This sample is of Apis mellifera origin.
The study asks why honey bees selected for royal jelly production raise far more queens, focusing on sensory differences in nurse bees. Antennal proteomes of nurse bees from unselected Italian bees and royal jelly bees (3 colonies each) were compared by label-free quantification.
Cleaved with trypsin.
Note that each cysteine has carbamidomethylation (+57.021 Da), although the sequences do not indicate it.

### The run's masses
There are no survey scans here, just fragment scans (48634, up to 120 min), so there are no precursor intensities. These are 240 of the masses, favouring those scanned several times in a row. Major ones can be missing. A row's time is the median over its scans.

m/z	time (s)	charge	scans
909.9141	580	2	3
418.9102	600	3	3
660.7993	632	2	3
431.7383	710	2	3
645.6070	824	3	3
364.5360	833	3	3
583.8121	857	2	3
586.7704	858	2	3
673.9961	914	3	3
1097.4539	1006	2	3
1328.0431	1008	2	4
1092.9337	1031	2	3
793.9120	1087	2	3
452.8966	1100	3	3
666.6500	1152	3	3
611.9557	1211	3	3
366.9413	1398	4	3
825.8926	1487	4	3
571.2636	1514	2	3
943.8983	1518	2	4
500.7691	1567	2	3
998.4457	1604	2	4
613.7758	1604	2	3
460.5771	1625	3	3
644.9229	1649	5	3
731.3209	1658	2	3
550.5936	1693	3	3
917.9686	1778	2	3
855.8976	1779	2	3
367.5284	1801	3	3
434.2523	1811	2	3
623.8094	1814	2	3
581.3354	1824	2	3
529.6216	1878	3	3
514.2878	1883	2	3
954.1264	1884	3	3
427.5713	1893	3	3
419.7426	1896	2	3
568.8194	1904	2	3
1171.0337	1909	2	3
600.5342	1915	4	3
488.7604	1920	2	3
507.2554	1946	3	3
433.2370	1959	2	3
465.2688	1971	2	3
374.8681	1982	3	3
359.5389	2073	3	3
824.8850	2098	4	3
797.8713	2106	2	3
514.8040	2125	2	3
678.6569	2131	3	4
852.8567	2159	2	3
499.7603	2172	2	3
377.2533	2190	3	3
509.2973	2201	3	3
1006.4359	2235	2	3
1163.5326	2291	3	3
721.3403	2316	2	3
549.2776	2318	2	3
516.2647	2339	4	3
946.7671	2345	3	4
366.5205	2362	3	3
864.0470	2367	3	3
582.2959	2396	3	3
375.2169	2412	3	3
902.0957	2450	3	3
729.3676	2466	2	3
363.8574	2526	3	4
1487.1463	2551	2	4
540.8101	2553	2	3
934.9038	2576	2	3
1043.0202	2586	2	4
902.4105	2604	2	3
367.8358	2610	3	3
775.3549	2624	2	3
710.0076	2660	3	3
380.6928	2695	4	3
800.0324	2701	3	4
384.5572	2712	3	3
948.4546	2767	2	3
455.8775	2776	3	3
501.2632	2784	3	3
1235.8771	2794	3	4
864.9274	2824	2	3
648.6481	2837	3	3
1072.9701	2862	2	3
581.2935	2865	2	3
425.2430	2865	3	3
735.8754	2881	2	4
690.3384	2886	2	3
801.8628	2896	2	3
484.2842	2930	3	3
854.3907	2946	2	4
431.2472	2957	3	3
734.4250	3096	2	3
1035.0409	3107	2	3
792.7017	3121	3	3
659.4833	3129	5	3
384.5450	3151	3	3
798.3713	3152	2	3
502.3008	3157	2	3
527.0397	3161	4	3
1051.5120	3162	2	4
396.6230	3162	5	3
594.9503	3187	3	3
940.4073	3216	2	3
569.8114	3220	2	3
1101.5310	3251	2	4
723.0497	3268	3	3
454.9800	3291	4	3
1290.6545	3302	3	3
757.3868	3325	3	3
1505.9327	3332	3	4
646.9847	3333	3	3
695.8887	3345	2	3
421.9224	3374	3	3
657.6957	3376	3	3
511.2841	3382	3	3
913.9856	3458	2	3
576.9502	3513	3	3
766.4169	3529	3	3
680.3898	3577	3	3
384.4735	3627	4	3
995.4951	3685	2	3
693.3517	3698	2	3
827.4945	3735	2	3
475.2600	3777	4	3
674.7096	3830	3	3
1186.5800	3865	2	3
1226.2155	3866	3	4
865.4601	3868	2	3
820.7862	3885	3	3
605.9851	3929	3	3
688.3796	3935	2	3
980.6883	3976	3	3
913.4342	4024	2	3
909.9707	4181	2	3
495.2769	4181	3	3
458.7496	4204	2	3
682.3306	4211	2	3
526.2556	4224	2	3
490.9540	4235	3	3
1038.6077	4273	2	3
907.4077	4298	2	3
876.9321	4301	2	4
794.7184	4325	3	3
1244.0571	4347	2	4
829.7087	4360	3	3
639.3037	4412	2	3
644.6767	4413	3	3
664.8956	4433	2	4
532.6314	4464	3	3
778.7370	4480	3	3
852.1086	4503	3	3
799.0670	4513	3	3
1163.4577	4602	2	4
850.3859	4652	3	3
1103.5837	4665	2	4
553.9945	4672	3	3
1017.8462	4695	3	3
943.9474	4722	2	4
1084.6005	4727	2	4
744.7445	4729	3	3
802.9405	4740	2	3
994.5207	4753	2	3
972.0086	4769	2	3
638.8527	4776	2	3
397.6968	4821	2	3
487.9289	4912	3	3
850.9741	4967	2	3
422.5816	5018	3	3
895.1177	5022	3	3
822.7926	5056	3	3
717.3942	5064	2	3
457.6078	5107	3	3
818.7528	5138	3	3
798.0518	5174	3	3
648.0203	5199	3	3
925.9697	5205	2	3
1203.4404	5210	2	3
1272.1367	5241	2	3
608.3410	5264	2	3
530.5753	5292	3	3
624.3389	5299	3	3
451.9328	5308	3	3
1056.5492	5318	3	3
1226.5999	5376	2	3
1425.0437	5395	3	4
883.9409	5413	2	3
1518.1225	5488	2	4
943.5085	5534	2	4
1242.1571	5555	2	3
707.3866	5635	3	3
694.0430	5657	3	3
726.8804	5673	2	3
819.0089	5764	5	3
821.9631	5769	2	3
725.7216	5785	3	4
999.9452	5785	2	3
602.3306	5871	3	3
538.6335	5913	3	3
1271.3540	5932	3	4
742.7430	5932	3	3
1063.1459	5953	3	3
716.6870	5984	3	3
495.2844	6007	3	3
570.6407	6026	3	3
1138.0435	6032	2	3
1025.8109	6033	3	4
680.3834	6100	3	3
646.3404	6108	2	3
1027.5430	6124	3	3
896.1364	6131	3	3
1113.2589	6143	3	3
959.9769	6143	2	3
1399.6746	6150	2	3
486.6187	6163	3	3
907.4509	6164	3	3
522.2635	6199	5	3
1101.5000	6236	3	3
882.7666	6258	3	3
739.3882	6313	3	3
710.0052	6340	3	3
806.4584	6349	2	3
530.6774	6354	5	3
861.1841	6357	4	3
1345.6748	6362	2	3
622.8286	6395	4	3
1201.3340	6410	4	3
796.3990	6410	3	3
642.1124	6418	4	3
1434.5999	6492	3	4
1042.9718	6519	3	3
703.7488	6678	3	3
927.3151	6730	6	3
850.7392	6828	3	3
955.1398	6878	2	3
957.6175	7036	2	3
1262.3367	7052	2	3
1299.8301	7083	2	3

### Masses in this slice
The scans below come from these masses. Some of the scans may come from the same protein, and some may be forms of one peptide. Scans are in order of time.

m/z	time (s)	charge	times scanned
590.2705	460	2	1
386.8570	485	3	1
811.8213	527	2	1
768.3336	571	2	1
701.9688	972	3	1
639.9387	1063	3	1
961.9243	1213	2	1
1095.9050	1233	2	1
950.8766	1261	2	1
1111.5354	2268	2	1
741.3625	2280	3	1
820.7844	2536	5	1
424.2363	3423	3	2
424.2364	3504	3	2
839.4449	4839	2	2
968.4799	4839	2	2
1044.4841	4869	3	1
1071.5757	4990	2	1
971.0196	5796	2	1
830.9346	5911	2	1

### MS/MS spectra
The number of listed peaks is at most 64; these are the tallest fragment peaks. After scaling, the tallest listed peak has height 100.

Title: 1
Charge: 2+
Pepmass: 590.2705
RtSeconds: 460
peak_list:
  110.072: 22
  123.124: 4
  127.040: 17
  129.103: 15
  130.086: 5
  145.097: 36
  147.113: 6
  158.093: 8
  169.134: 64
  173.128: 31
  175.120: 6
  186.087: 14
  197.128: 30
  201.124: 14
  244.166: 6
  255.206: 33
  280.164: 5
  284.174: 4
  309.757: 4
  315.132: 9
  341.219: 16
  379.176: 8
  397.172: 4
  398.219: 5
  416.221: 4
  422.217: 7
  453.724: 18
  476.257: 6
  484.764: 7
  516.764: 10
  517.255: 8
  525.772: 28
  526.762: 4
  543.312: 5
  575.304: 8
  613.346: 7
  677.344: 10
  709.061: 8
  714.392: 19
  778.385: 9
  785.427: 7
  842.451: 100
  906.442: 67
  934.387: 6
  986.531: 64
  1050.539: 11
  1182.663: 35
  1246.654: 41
Labelled peaks:
mz,ion
110.072,H immonium
129.103,y1-H2O
130.086,y1-NH3
147.113,y1
158.093,a2
186.087,b2
284.174,y2
315.132,b3
398.219,y3
Possible identities:
#1 NAECHGINHK: 90%

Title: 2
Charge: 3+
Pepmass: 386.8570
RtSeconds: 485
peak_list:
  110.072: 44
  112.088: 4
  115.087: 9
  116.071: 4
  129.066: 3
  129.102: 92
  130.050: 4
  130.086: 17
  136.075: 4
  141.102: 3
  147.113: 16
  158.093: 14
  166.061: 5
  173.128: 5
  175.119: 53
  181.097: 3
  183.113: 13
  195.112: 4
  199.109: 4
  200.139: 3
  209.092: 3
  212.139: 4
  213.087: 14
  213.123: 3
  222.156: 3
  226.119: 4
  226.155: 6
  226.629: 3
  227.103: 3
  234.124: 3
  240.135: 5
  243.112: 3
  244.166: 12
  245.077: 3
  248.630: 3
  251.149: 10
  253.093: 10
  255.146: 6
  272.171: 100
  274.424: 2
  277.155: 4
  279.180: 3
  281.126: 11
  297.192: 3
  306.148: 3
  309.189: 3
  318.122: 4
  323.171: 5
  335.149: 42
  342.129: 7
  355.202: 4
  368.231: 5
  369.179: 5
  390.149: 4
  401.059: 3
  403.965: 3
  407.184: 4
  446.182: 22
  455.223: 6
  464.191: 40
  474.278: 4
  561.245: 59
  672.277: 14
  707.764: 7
Labelled peaks:
mz,ion
112.088,R-NH3 immonium
129.102,b2++
158.093,y1-NH3
175.119,y1
199.109,internal EP-CO
209.092,internal EP-H2O
213.087,internal PD
226.155,internal KP
226.629,b4-NH3++
227.103,internal EP
245.077,internal DE
281.126,y4++
318.122,y2-NH3
335.149,y2
342.129,internal PDE
446.182,y3-H2O
464.191,y3
561.245,y4
672.277,y5-H2O
Possible identities:
#1 KKPDEPECR: 99%

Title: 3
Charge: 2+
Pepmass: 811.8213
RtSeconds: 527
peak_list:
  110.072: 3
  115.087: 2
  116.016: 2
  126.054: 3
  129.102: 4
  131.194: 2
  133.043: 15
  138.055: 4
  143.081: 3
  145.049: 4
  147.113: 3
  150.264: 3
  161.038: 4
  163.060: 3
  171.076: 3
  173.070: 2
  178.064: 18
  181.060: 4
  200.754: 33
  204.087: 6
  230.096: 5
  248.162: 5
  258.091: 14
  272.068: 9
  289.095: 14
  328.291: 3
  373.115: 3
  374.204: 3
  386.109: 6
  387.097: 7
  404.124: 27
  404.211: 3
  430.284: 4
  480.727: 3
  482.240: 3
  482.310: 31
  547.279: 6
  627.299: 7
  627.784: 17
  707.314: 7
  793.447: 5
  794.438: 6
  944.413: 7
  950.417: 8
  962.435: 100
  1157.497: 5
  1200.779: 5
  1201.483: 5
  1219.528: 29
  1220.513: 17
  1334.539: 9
Labelled peaks:
mz,ion
129.102,y1-H2O
133.043,a1
147.113,y1
230.096,internal PC-CO
248.162,y2
258.091,internal PC
272.068,b2-NH3
289.095,b2
386.109,b3-H2O
387.097,b3-NH3
404.124,b3
547.279,y5
707.314,y6
944.413,y9-H2O
962.435,y9
1219.528,y11
1334.539,y12
Possible identities:
#1 CQDPCPGTCGQNTK: 99%

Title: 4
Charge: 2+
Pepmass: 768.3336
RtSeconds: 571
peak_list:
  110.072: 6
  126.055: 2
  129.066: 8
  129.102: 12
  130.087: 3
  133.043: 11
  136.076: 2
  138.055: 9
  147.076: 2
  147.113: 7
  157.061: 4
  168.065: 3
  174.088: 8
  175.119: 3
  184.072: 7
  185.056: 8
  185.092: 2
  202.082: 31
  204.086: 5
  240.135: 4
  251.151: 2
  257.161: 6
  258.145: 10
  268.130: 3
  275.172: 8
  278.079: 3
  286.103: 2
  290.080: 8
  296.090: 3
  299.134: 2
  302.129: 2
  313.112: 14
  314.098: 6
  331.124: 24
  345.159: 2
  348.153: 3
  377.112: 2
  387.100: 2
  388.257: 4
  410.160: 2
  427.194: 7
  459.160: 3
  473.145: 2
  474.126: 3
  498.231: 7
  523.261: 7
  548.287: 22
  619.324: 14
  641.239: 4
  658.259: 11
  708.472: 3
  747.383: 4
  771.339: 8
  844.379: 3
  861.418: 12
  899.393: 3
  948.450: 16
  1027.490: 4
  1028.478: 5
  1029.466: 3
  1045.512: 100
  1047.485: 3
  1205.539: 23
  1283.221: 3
Labelled peaks:
mz,ion
129.102,y1-H2O
130.087,y1-NH3
133.043,C(cam) immonium
147.113,y1
174.088,a2
184.072,b2-H2O
185.056,b2-NH3
185.092,internal PS
202.082,b2
257.161,y2-H2O
258.145,y2-NH3
275.172,y2
290.080,internal EC
299.134,internal PSN
313.112,b3-H2O
314.098,b3-NH3
331.124,b3
345.159,internal ACI
377.112,internal SEC
388.257,y3
427.194,internal PSNQ
473.145,b4-H2O
474.126,b4-NH3
498.231,internal PSNQA
523.261,y9++
548.287,y4
619.324,y5
658.259,internal PSNQAC
747.383,y6
861.418,y7
948.450,y8
1027.490,y9-H2O
1028.478,y9-NH3
1045.512,y9
1205.539,y10
Possible identities:
#1 NSECPSNQACIQK: 99%

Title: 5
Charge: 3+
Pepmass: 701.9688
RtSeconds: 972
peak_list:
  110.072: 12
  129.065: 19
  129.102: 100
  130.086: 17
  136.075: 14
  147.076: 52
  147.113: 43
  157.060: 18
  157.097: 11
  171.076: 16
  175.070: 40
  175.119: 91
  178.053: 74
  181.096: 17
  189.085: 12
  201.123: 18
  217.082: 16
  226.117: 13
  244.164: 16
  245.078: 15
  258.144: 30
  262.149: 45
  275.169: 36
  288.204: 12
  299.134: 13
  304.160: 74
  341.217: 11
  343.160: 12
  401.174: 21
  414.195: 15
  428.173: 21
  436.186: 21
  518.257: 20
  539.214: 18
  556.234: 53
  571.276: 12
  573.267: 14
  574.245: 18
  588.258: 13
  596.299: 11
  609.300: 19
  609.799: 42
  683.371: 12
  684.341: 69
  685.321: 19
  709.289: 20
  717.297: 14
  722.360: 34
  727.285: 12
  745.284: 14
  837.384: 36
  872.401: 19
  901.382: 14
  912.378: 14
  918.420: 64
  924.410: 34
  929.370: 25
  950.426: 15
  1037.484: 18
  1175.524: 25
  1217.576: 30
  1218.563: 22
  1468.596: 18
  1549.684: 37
Labelled peaks:
mz,ion
129.102,y1-H2O
130.086,y1-NH3
147.113,y1
258.144,y2-H2O
401.174,b3
436.186,y3
588.258,y10++
717.297,a6
727.285,b6-H2O
745.284,b6
918.420,y8
929.370,b8
1175.524,y10
Possible identities:
#1 ERDPCSPSPCGPNTICEK: 90%

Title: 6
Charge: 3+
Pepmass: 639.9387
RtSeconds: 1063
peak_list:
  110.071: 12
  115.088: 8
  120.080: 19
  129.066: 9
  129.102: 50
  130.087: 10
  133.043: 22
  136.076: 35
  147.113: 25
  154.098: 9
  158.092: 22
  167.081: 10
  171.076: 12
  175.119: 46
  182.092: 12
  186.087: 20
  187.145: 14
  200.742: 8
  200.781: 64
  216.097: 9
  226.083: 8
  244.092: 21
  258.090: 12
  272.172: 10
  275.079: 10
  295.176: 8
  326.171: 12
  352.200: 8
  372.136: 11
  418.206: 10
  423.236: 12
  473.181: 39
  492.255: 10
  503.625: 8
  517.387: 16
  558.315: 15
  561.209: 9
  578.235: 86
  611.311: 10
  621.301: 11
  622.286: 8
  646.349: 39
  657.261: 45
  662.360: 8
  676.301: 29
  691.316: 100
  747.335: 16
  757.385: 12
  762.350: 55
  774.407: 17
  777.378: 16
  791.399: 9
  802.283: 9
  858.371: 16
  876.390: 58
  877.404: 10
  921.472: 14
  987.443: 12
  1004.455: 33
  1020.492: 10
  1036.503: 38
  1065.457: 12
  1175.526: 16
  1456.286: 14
Labelled peaks:
mz,ion
133.043,C(cam) immonium
158.092,y1-NH3
175.119,y1
372.136,internal PCN
418.206,y3
473.181,b4
561.209,y4-NH3
578.235,y4
657.261,b6
691.316,y5
762.350,y6
876.390,y7
987.443,y9-NH3
1004.455,y9
Possible identities:
#1 TPCNPSPCGANAICNER: 99%

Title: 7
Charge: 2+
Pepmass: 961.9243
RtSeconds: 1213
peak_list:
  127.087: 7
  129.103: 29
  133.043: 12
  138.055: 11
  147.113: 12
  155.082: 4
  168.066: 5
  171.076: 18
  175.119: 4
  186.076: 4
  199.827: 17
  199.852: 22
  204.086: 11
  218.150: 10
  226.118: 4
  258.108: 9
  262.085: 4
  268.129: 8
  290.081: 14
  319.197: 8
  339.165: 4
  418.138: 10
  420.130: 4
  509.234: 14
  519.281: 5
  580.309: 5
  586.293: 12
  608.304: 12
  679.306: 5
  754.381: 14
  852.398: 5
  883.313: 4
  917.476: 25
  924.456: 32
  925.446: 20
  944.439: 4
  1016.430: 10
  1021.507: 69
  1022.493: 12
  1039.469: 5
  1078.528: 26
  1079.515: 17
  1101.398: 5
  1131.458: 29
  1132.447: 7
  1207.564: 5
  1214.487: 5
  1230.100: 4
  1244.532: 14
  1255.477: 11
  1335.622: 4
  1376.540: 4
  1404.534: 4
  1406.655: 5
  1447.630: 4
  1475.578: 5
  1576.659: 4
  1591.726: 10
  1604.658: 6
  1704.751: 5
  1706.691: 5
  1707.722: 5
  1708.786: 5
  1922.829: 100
Labelled peaks:
mz,ion
129.103,y1-H2O
133.043,C(cam) immonium
147.113,y1
218.150,y2
319.197,y3
519.281,y5
679.306,y6
1016.430,b8
1131.458,b9
1244.532,b10
1576.659,a13
1604.658,b13
Possible identities:
#1 VCRPVCEDDICAETAK: 90%

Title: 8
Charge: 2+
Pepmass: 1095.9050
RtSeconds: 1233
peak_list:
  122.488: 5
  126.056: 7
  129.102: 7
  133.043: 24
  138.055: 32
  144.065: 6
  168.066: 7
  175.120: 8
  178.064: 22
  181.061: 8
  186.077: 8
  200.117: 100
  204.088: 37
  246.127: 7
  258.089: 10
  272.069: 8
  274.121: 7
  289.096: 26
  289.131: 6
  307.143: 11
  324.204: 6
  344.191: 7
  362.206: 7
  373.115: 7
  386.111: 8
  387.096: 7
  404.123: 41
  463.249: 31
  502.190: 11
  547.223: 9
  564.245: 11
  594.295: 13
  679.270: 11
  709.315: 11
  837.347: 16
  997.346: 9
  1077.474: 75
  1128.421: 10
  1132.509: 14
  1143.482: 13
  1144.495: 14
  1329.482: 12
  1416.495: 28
Labelled peaks:
mz,ion
129.102,y1-H2O
133.043,a1
272.069,b2-NH3
289.096,b2
289.131,y2-H2O
307.143,y2
373.115,internal DPC
386.111,b3-H2O
387.096,b3-NH3
404.123,b3
547.223,y4-NH3
564.245,y4
679.270,y5
837.347,y7
1128.421,y9
1329.482,y11
Possible identities:
#1 CQDPCLSSNMCSADQECK with an M+1 precursor: 99%

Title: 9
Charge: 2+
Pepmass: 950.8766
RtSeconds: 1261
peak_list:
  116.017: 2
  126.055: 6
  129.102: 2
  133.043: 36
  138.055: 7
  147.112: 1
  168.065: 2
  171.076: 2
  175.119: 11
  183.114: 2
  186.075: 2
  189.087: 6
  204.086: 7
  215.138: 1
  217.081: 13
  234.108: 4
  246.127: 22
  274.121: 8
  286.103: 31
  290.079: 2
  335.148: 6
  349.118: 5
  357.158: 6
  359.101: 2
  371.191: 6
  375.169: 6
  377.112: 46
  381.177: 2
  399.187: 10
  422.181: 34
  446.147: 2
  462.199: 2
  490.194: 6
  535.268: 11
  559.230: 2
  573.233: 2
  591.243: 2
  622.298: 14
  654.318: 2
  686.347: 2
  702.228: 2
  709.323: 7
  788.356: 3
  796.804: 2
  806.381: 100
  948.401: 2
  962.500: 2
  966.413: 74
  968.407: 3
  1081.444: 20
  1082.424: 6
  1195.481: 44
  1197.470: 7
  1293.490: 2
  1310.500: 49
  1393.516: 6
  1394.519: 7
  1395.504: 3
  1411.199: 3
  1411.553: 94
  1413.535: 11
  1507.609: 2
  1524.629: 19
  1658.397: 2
Labelled peaks:
mz,ion
133.043,C(cam) immonium
175.119,y1
189.087,a2
215.138,internal IT
217.081,b2
246.127,internal CI-CO
274.121,internal CI
290.079,internal EC
335.148,y2
349.118,a3
357.158,internal CIT-H2O
359.101,b3-H2O
375.169,internal CIT
377.112,b3
422.181,y3
462.199,a4
490.194,b4
535.268,y4
573.233,b5-H2O
591.243,b5
622.298,y5
709.323,y6
806.381,y7
948.401,y8-H2O
966.413,y8
1081.444,y9
1195.481,y10
1293.490,y11-NH3
1310.500,y11
1394.519,y12-NH3
1411.553,y12
1507.609,y13-NH3
1524.629,y13
Possible identities:
#1 SECITDNDCPSSLSCR: 99%

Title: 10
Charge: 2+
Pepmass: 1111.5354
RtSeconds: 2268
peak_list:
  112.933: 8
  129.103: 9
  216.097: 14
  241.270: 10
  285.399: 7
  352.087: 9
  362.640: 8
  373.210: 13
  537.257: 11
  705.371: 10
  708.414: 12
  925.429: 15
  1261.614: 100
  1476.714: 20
Labelled peaks:
mz,ion
129.103,y1-H2O
216.097,b2
1261.614,y11
1476.714,y13
Possible identities:
#1 TNSQTTLSQPTEDETIESLK: 60%

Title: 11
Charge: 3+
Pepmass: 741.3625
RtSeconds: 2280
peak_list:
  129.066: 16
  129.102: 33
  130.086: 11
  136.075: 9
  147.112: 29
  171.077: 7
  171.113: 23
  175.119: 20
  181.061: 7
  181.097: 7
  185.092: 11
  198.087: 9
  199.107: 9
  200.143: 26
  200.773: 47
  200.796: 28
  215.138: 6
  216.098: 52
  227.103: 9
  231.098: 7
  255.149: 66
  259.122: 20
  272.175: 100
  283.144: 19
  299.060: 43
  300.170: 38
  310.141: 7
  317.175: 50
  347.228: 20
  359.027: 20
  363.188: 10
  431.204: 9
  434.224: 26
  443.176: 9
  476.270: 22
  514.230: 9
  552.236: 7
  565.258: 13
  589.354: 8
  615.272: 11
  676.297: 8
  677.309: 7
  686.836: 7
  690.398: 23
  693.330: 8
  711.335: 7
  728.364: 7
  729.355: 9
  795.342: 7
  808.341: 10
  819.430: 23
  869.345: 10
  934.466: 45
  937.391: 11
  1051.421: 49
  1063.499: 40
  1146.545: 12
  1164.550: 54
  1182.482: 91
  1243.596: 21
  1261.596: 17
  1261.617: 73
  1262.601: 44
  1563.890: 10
Labelled peaks:
mz,ion
129.102,y1-H2O
130.086,y1-NH3
147.112,y1
198.087,b2-H2O
216.098,b2
347.228,y3
443.176,internal PTED
476.270,y4
514.230,b5-H2O
589.354,y5
615.272,b6-H2O
686.836,y12-NH3++
690.398,y6
728.364,b7-H2O
729.355,b7-NH3
819.430,y7
934.466,y8
1063.499,y9
1146.545,y10-H2O
1164.550,y10
1243.596,y11-H2O
1261.617,y11
Possible identities:
#1 TNSQTTLSQPTEDETIESLK: 99%

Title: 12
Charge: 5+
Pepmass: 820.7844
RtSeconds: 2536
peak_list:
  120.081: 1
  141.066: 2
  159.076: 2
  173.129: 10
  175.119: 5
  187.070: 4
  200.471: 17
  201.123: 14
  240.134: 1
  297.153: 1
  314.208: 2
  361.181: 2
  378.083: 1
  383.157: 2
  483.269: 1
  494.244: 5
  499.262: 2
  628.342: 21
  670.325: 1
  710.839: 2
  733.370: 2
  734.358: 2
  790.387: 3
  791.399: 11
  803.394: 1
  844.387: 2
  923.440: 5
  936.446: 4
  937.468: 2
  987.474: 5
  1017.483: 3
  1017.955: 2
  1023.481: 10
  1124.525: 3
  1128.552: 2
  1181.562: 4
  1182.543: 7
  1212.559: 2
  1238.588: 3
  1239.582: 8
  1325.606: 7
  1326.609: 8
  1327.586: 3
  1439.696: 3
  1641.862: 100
Labelled peaks: no ion series assigned
Possible identities: unidentified

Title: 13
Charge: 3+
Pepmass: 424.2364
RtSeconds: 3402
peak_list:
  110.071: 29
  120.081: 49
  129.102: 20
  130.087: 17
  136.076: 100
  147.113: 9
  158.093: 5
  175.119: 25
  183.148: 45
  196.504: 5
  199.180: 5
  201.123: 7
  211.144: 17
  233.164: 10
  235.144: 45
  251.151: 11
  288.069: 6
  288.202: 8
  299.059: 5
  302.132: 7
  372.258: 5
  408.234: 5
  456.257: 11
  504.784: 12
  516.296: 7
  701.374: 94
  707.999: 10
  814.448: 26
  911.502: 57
Labelled peaks:
mz,ion
110.071,H immonium
120.081,F immonium
136.076,Y immonium
158.093,y1-NH3
175.119,y1
183.148,internal PI-CO
211.144,internal PI
235.144,a2
251.151,internal HL
288.202,y2
408.234,y3-NH3
456.257,y7++
504.784,y8++
701.374,y5
814.448,y6
911.502,y7
Possible identities:
#1 YVPPIFEHLR: 99%

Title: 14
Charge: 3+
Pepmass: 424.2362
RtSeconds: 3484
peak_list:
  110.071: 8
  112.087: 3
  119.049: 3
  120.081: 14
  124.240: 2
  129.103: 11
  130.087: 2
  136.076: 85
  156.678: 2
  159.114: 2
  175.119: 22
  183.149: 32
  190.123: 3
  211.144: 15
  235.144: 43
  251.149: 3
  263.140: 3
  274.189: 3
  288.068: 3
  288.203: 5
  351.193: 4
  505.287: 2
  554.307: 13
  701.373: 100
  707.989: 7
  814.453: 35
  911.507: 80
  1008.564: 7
Same precursor as scan 13. Recurring here: that scan's y1, y2, y5, y6 and y7.
Labelled peaks:
mz,ion
110.071,H immonium
112.087,R-NH3 immonium
120.081,F immonium
136.076,Y immonium
175.119,y1
183.149,internal PI-CO
211.144,internal PI
235.144,a2
251.149,internal HL
263.140,b2
288.203,y2
351.193,y5++
554.307,y4
701.373,y5
814.453,y6
911.507,y7
1008.564,y8
Possible identities:
#1 YVPPIFEHLR: 99%

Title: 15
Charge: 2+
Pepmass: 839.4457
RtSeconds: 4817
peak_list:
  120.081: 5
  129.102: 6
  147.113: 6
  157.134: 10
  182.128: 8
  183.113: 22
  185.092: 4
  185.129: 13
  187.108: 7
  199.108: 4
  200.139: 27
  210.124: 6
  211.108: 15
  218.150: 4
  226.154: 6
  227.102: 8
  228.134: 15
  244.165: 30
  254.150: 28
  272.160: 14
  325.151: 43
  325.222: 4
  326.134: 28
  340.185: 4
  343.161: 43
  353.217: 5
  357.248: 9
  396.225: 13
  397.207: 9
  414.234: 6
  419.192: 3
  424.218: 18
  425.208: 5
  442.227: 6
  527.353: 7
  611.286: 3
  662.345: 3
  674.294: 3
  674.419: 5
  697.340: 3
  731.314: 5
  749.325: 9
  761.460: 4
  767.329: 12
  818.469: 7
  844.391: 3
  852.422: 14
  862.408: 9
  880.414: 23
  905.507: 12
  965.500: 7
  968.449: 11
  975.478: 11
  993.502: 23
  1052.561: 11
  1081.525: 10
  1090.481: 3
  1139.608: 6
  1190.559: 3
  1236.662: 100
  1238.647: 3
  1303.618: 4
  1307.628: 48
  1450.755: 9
Labelled peaks:
mz,ion
120.081,F immonium
129.102,y1-H2O
147.113,y1
185.092,internal PS
200.139,a2
210.124,b2-H2O
211.108,b2-NH3
226.154,y2-H2O
228.134,b2
244.165,y2
325.151,b3-H2O
326.134,b3-NH3
343.161,b3
357.248,y3
414.234,a4
419.192,internal PSFS
424.218,b4-H2O
425.208,b4-NH3
442.227,b4
527.353,y5
674.419,y6
761.460,y7
818.469,y8
905.507,y9
1052.561,y10
1139.608,y11
1190.559,b12-H2O
1236.662,y12
1303.618,b13-H2O
1450.755,y14
Possible identities:
#1 QVDVPSFSGSFGILPK: 99%

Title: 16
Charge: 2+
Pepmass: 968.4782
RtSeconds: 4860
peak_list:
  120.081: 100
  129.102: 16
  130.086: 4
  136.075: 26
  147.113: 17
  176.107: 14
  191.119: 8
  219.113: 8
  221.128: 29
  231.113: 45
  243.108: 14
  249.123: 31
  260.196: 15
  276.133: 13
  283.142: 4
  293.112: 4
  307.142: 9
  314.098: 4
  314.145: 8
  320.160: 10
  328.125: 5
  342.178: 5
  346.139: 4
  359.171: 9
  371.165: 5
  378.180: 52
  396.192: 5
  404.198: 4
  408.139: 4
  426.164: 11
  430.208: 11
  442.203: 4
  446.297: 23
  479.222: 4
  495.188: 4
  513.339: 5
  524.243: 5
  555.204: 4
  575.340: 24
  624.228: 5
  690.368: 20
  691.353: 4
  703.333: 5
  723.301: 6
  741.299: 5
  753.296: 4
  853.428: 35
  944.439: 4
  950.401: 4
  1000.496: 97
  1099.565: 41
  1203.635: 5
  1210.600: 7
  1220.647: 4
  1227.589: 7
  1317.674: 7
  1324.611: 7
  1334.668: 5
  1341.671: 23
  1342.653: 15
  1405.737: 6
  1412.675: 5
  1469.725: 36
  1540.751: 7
Labelled peaks:
mz,ion
120.081,F immonium
129.102,y1-H2O
130.086,y1-NH3
136.075,Y immonium
147.113,y1
191.119,internal FA-CO
219.113,internal FA
221.128,a2
231.113,b2-H2O
243.108,internal NQ
249.123,b2
260.196,y2
276.133,internal FAG
314.145,internal ANQ
320.160,internal TFA
342.178,internal NQV
371.165,internal GANQ
378.180,b3-H2O
396.192,b3
408.139,internal YDE
426.164,internal FYD
446.297,y4
555.204,internal FYDE
575.340,y5
690.368,y6
853.428,y7
1000.496,y8
1099.565,y9
1210.600,y10-NH3
1341.671,y11
1469.725,y13
1540.751,y14
Possible identities:
#1 FTFAGANQVFYDESVIK: 99%

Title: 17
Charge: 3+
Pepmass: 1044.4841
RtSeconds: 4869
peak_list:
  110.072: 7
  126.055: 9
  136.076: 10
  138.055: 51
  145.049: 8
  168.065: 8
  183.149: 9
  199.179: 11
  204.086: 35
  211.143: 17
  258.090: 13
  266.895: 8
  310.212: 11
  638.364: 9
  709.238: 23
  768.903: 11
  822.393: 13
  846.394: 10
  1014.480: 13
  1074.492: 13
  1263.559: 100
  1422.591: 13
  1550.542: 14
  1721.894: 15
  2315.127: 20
Labelled peaks:
mz,ion
183.149,a2
211.143,b2
822.393,y7
1074.492,b10
1263.559,y11
Possible identities:
#1 IPTVQFGSDEPINNPCVPSPCGPFSVCR: 60%

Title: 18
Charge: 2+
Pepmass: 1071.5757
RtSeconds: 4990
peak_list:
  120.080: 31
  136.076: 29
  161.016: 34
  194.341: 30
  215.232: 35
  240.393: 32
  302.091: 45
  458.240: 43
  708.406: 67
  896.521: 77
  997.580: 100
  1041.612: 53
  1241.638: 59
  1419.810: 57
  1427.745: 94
Labelled peaks:
mz,ion
120.080,F immonium
896.521,y8
997.580,y9
1241.638,y11
1427.745,y13
Possible identities:
#1 IVFNQLSVEDTPVLNIANR: 60%

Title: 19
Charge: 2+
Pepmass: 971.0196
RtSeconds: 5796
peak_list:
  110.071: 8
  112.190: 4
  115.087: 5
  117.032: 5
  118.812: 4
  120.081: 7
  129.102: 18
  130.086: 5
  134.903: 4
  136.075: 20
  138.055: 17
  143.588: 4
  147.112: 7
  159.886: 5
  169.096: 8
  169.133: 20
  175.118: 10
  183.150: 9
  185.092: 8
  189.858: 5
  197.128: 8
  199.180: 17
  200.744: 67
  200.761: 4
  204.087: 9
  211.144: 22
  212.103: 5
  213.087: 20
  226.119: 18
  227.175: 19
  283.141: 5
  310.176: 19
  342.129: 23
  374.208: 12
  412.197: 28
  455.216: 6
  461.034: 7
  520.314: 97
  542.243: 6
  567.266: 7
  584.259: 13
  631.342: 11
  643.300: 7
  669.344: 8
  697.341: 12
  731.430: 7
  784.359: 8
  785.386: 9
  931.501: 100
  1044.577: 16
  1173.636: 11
Labelled peaks:
mz,ion
129.102,y1-H2O
130.086,y1-NH3
136.075,Y immonium
147.112,y1
183.150,internal LP-CO
185.092,internal SP
199.180,a2
211.144,internal LP
213.087,internal PD
226.119,internal QP
227.175,b2
310.176,y2
342.129,internal PDE
374.208,internal PLY
412.197,internal PWQ
455.216,internal PDEL
520.314,y4
584.259,internal PDELE
631.342,y5-NH3
697.341,internal PDELEL
931.501,y7
1044.577,y8
1173.636,y9
Possible identities:
#1 LISPDELELPWQPLYK: 90%

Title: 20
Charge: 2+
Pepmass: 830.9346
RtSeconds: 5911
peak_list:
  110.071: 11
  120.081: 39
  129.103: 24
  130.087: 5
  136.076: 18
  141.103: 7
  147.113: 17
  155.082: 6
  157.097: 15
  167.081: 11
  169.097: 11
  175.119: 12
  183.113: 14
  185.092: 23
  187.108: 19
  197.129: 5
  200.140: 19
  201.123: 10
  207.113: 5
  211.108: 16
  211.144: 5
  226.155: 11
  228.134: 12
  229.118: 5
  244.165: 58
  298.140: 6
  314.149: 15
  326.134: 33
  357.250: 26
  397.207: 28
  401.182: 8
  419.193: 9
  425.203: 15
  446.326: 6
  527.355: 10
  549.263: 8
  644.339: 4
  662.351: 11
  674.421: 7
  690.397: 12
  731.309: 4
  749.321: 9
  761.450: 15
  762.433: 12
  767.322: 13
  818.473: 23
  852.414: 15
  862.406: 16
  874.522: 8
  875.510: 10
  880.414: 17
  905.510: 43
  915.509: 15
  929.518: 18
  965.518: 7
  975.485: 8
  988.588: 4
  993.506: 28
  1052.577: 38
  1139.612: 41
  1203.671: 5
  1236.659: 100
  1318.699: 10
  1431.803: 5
Compared with scan 15, this peptide measures about 17.02 Da lighter. Shared peaks include that scan's y5, y6, y7, y8, y9, y10, y11 and y12. Moved by the same mass: that scan's b2 to 211.108, b3 to 326.134, b4 to 425.203.
Labelled peaks:
mz,ion
120.081,F immonium
129.103,y1-H2O
130.087,y1-NH3
147.113,y1
157.097,internal PS-CO
167.081,internal PS-H2O
183.113,a2
185.092,internal PS
197.129,internal VP
211.108,b2
211.144,internal LP
226.155,y2-H2O
244.165,y2
298.140,a3
326.134,b3
357.250,y3
397.207,a4
419.193,internal PSFS
425.203,b4
527.355,y5
674.421,y6
761.450,y7
818.473,y8
905.510,y9
1052.577,y10
1139.612,y11
1236.659,y12
1318.699,y13-NH3
Possible identities:
#1 [-17.0265]-QVDVPSFSGSFGILPK: 99%

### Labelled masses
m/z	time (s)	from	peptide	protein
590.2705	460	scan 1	NAECHGINHK	Uncharacterized protein LOC551170 isoform X1 (A0A7M7KZT6)
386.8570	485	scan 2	KKPDEPECR	Uncharacterized protein LOC551170 isoform X1 (A0A7M7KZT6)
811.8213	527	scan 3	CQDPCPGTCGQNTK	Uncharacterized protein LOC551170 isoform X1 (A0A7M7KZT6)
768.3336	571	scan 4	NSECPSNQACIQK	Uncharacterized protein LOC551170 isoform X1 (A0A7M7KZT6)
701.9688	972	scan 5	ERDPCSPSPCGPNTICEK	Uncharacterized protein LOC551170 isoform X1 (A0A7M7KZT6)
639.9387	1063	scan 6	TPCNPSPCGANAICNER	Uncharacterized protein LOC551170 isoform X1 (A0A7M7KZT6)
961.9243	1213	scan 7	VCRPVCEDDICAETAK	Uncharacterized protein LOC551170 isoform X1 (A0A7M7KZT6)
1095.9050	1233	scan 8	CQDPCLSSNMCSADQECK with an M+1 precursor	Uncharacterized protein LOC551170 isoform X1 (A0A7M7KZT6)
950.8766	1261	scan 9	SECITDNDCPSSLSCR	Uncharacterized protein LOC551170 isoform X1 (A0A7M7KZT6)
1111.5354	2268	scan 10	TNSQTTLSQPTEDETIESLK (uncertain)	Proteasome activator complex subunit 4A (A0A7M7FYK8), if the peptide is right
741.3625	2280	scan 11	TNSQTTLSQPTEDETIESLK	Proteasome activator complex subunit 4A (A0A7M7FYK8)
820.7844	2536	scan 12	unassigned	-
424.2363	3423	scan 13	YVPPIFEHLR	Proteasome activator complex subunit 4A (A0A7M7FYK8)
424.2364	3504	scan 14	YVPPIFEHLR	Proteasome activator complex subunit 4A (A0A7M7FYK8)
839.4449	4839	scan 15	QVDVPSFSGSFGILPK	ATP synthase F(1) complex subunit delta, mitochondrial (A0A7M7LK79)
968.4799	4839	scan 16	FTFAGANQVFYDESVIK	ATP synthase F(1) complex subunit delta, mitochondrial (A0A7M7LK79)
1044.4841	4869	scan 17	IPTVQFGSDEPINNPCVPSPCGPFSVCR (uncertain)	Uncharacterized protein LOC551170 isoform X1 (A0A7M7KZT6), if the peptide is right
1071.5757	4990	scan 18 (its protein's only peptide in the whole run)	IVFNQLSVEDTPVLNIANR (uncertain)	Angiotensin-converting enzyme (A0A7M7GL03), if the peptide is right (rests on one peptide)
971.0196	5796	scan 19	LISPDELELPWQPLYK	Proteasome activator complex subunit 4A (A0A7M7FYK8)
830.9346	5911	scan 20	[-17.0265]-QVDVPSFSGSFGILPK	ATP synthase F(1) complex subunit delta, mitochondrial (A0A7M7LK79)

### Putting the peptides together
- Scans 1, 2, 3, 4, 5, 6, 7, 8 and 9: 9 peptides of Uncharacterized protein LOC551170 isoform X1 (LOC551170, A0A7M7KZT6). These scans cover residues 6121-6137, 7550-7563, 14925-14937, 17294-17311, 17612-17627, 17953-17968, 18018-18035, 18384-18392 and 18804-18813 of its 19495 residues. Scan 17 may belong here too.
- Scans 11, 13, 14 and 19: 3 peptides of Proteasome activator complex subunit 4A (725550, A0A7M7FYK8). These scans cover residues 122-137, 1084-1103 and 1769-1778 of its 1834 residues. Scan 10 may belong here too.
- Scans 15, 16 and 20: 2 peptides of ATP synthase F(1) complex subunit delta, mitochondrial (552682, A0A7M7LK79). These scans cover residues 33-65 of its 161 residues.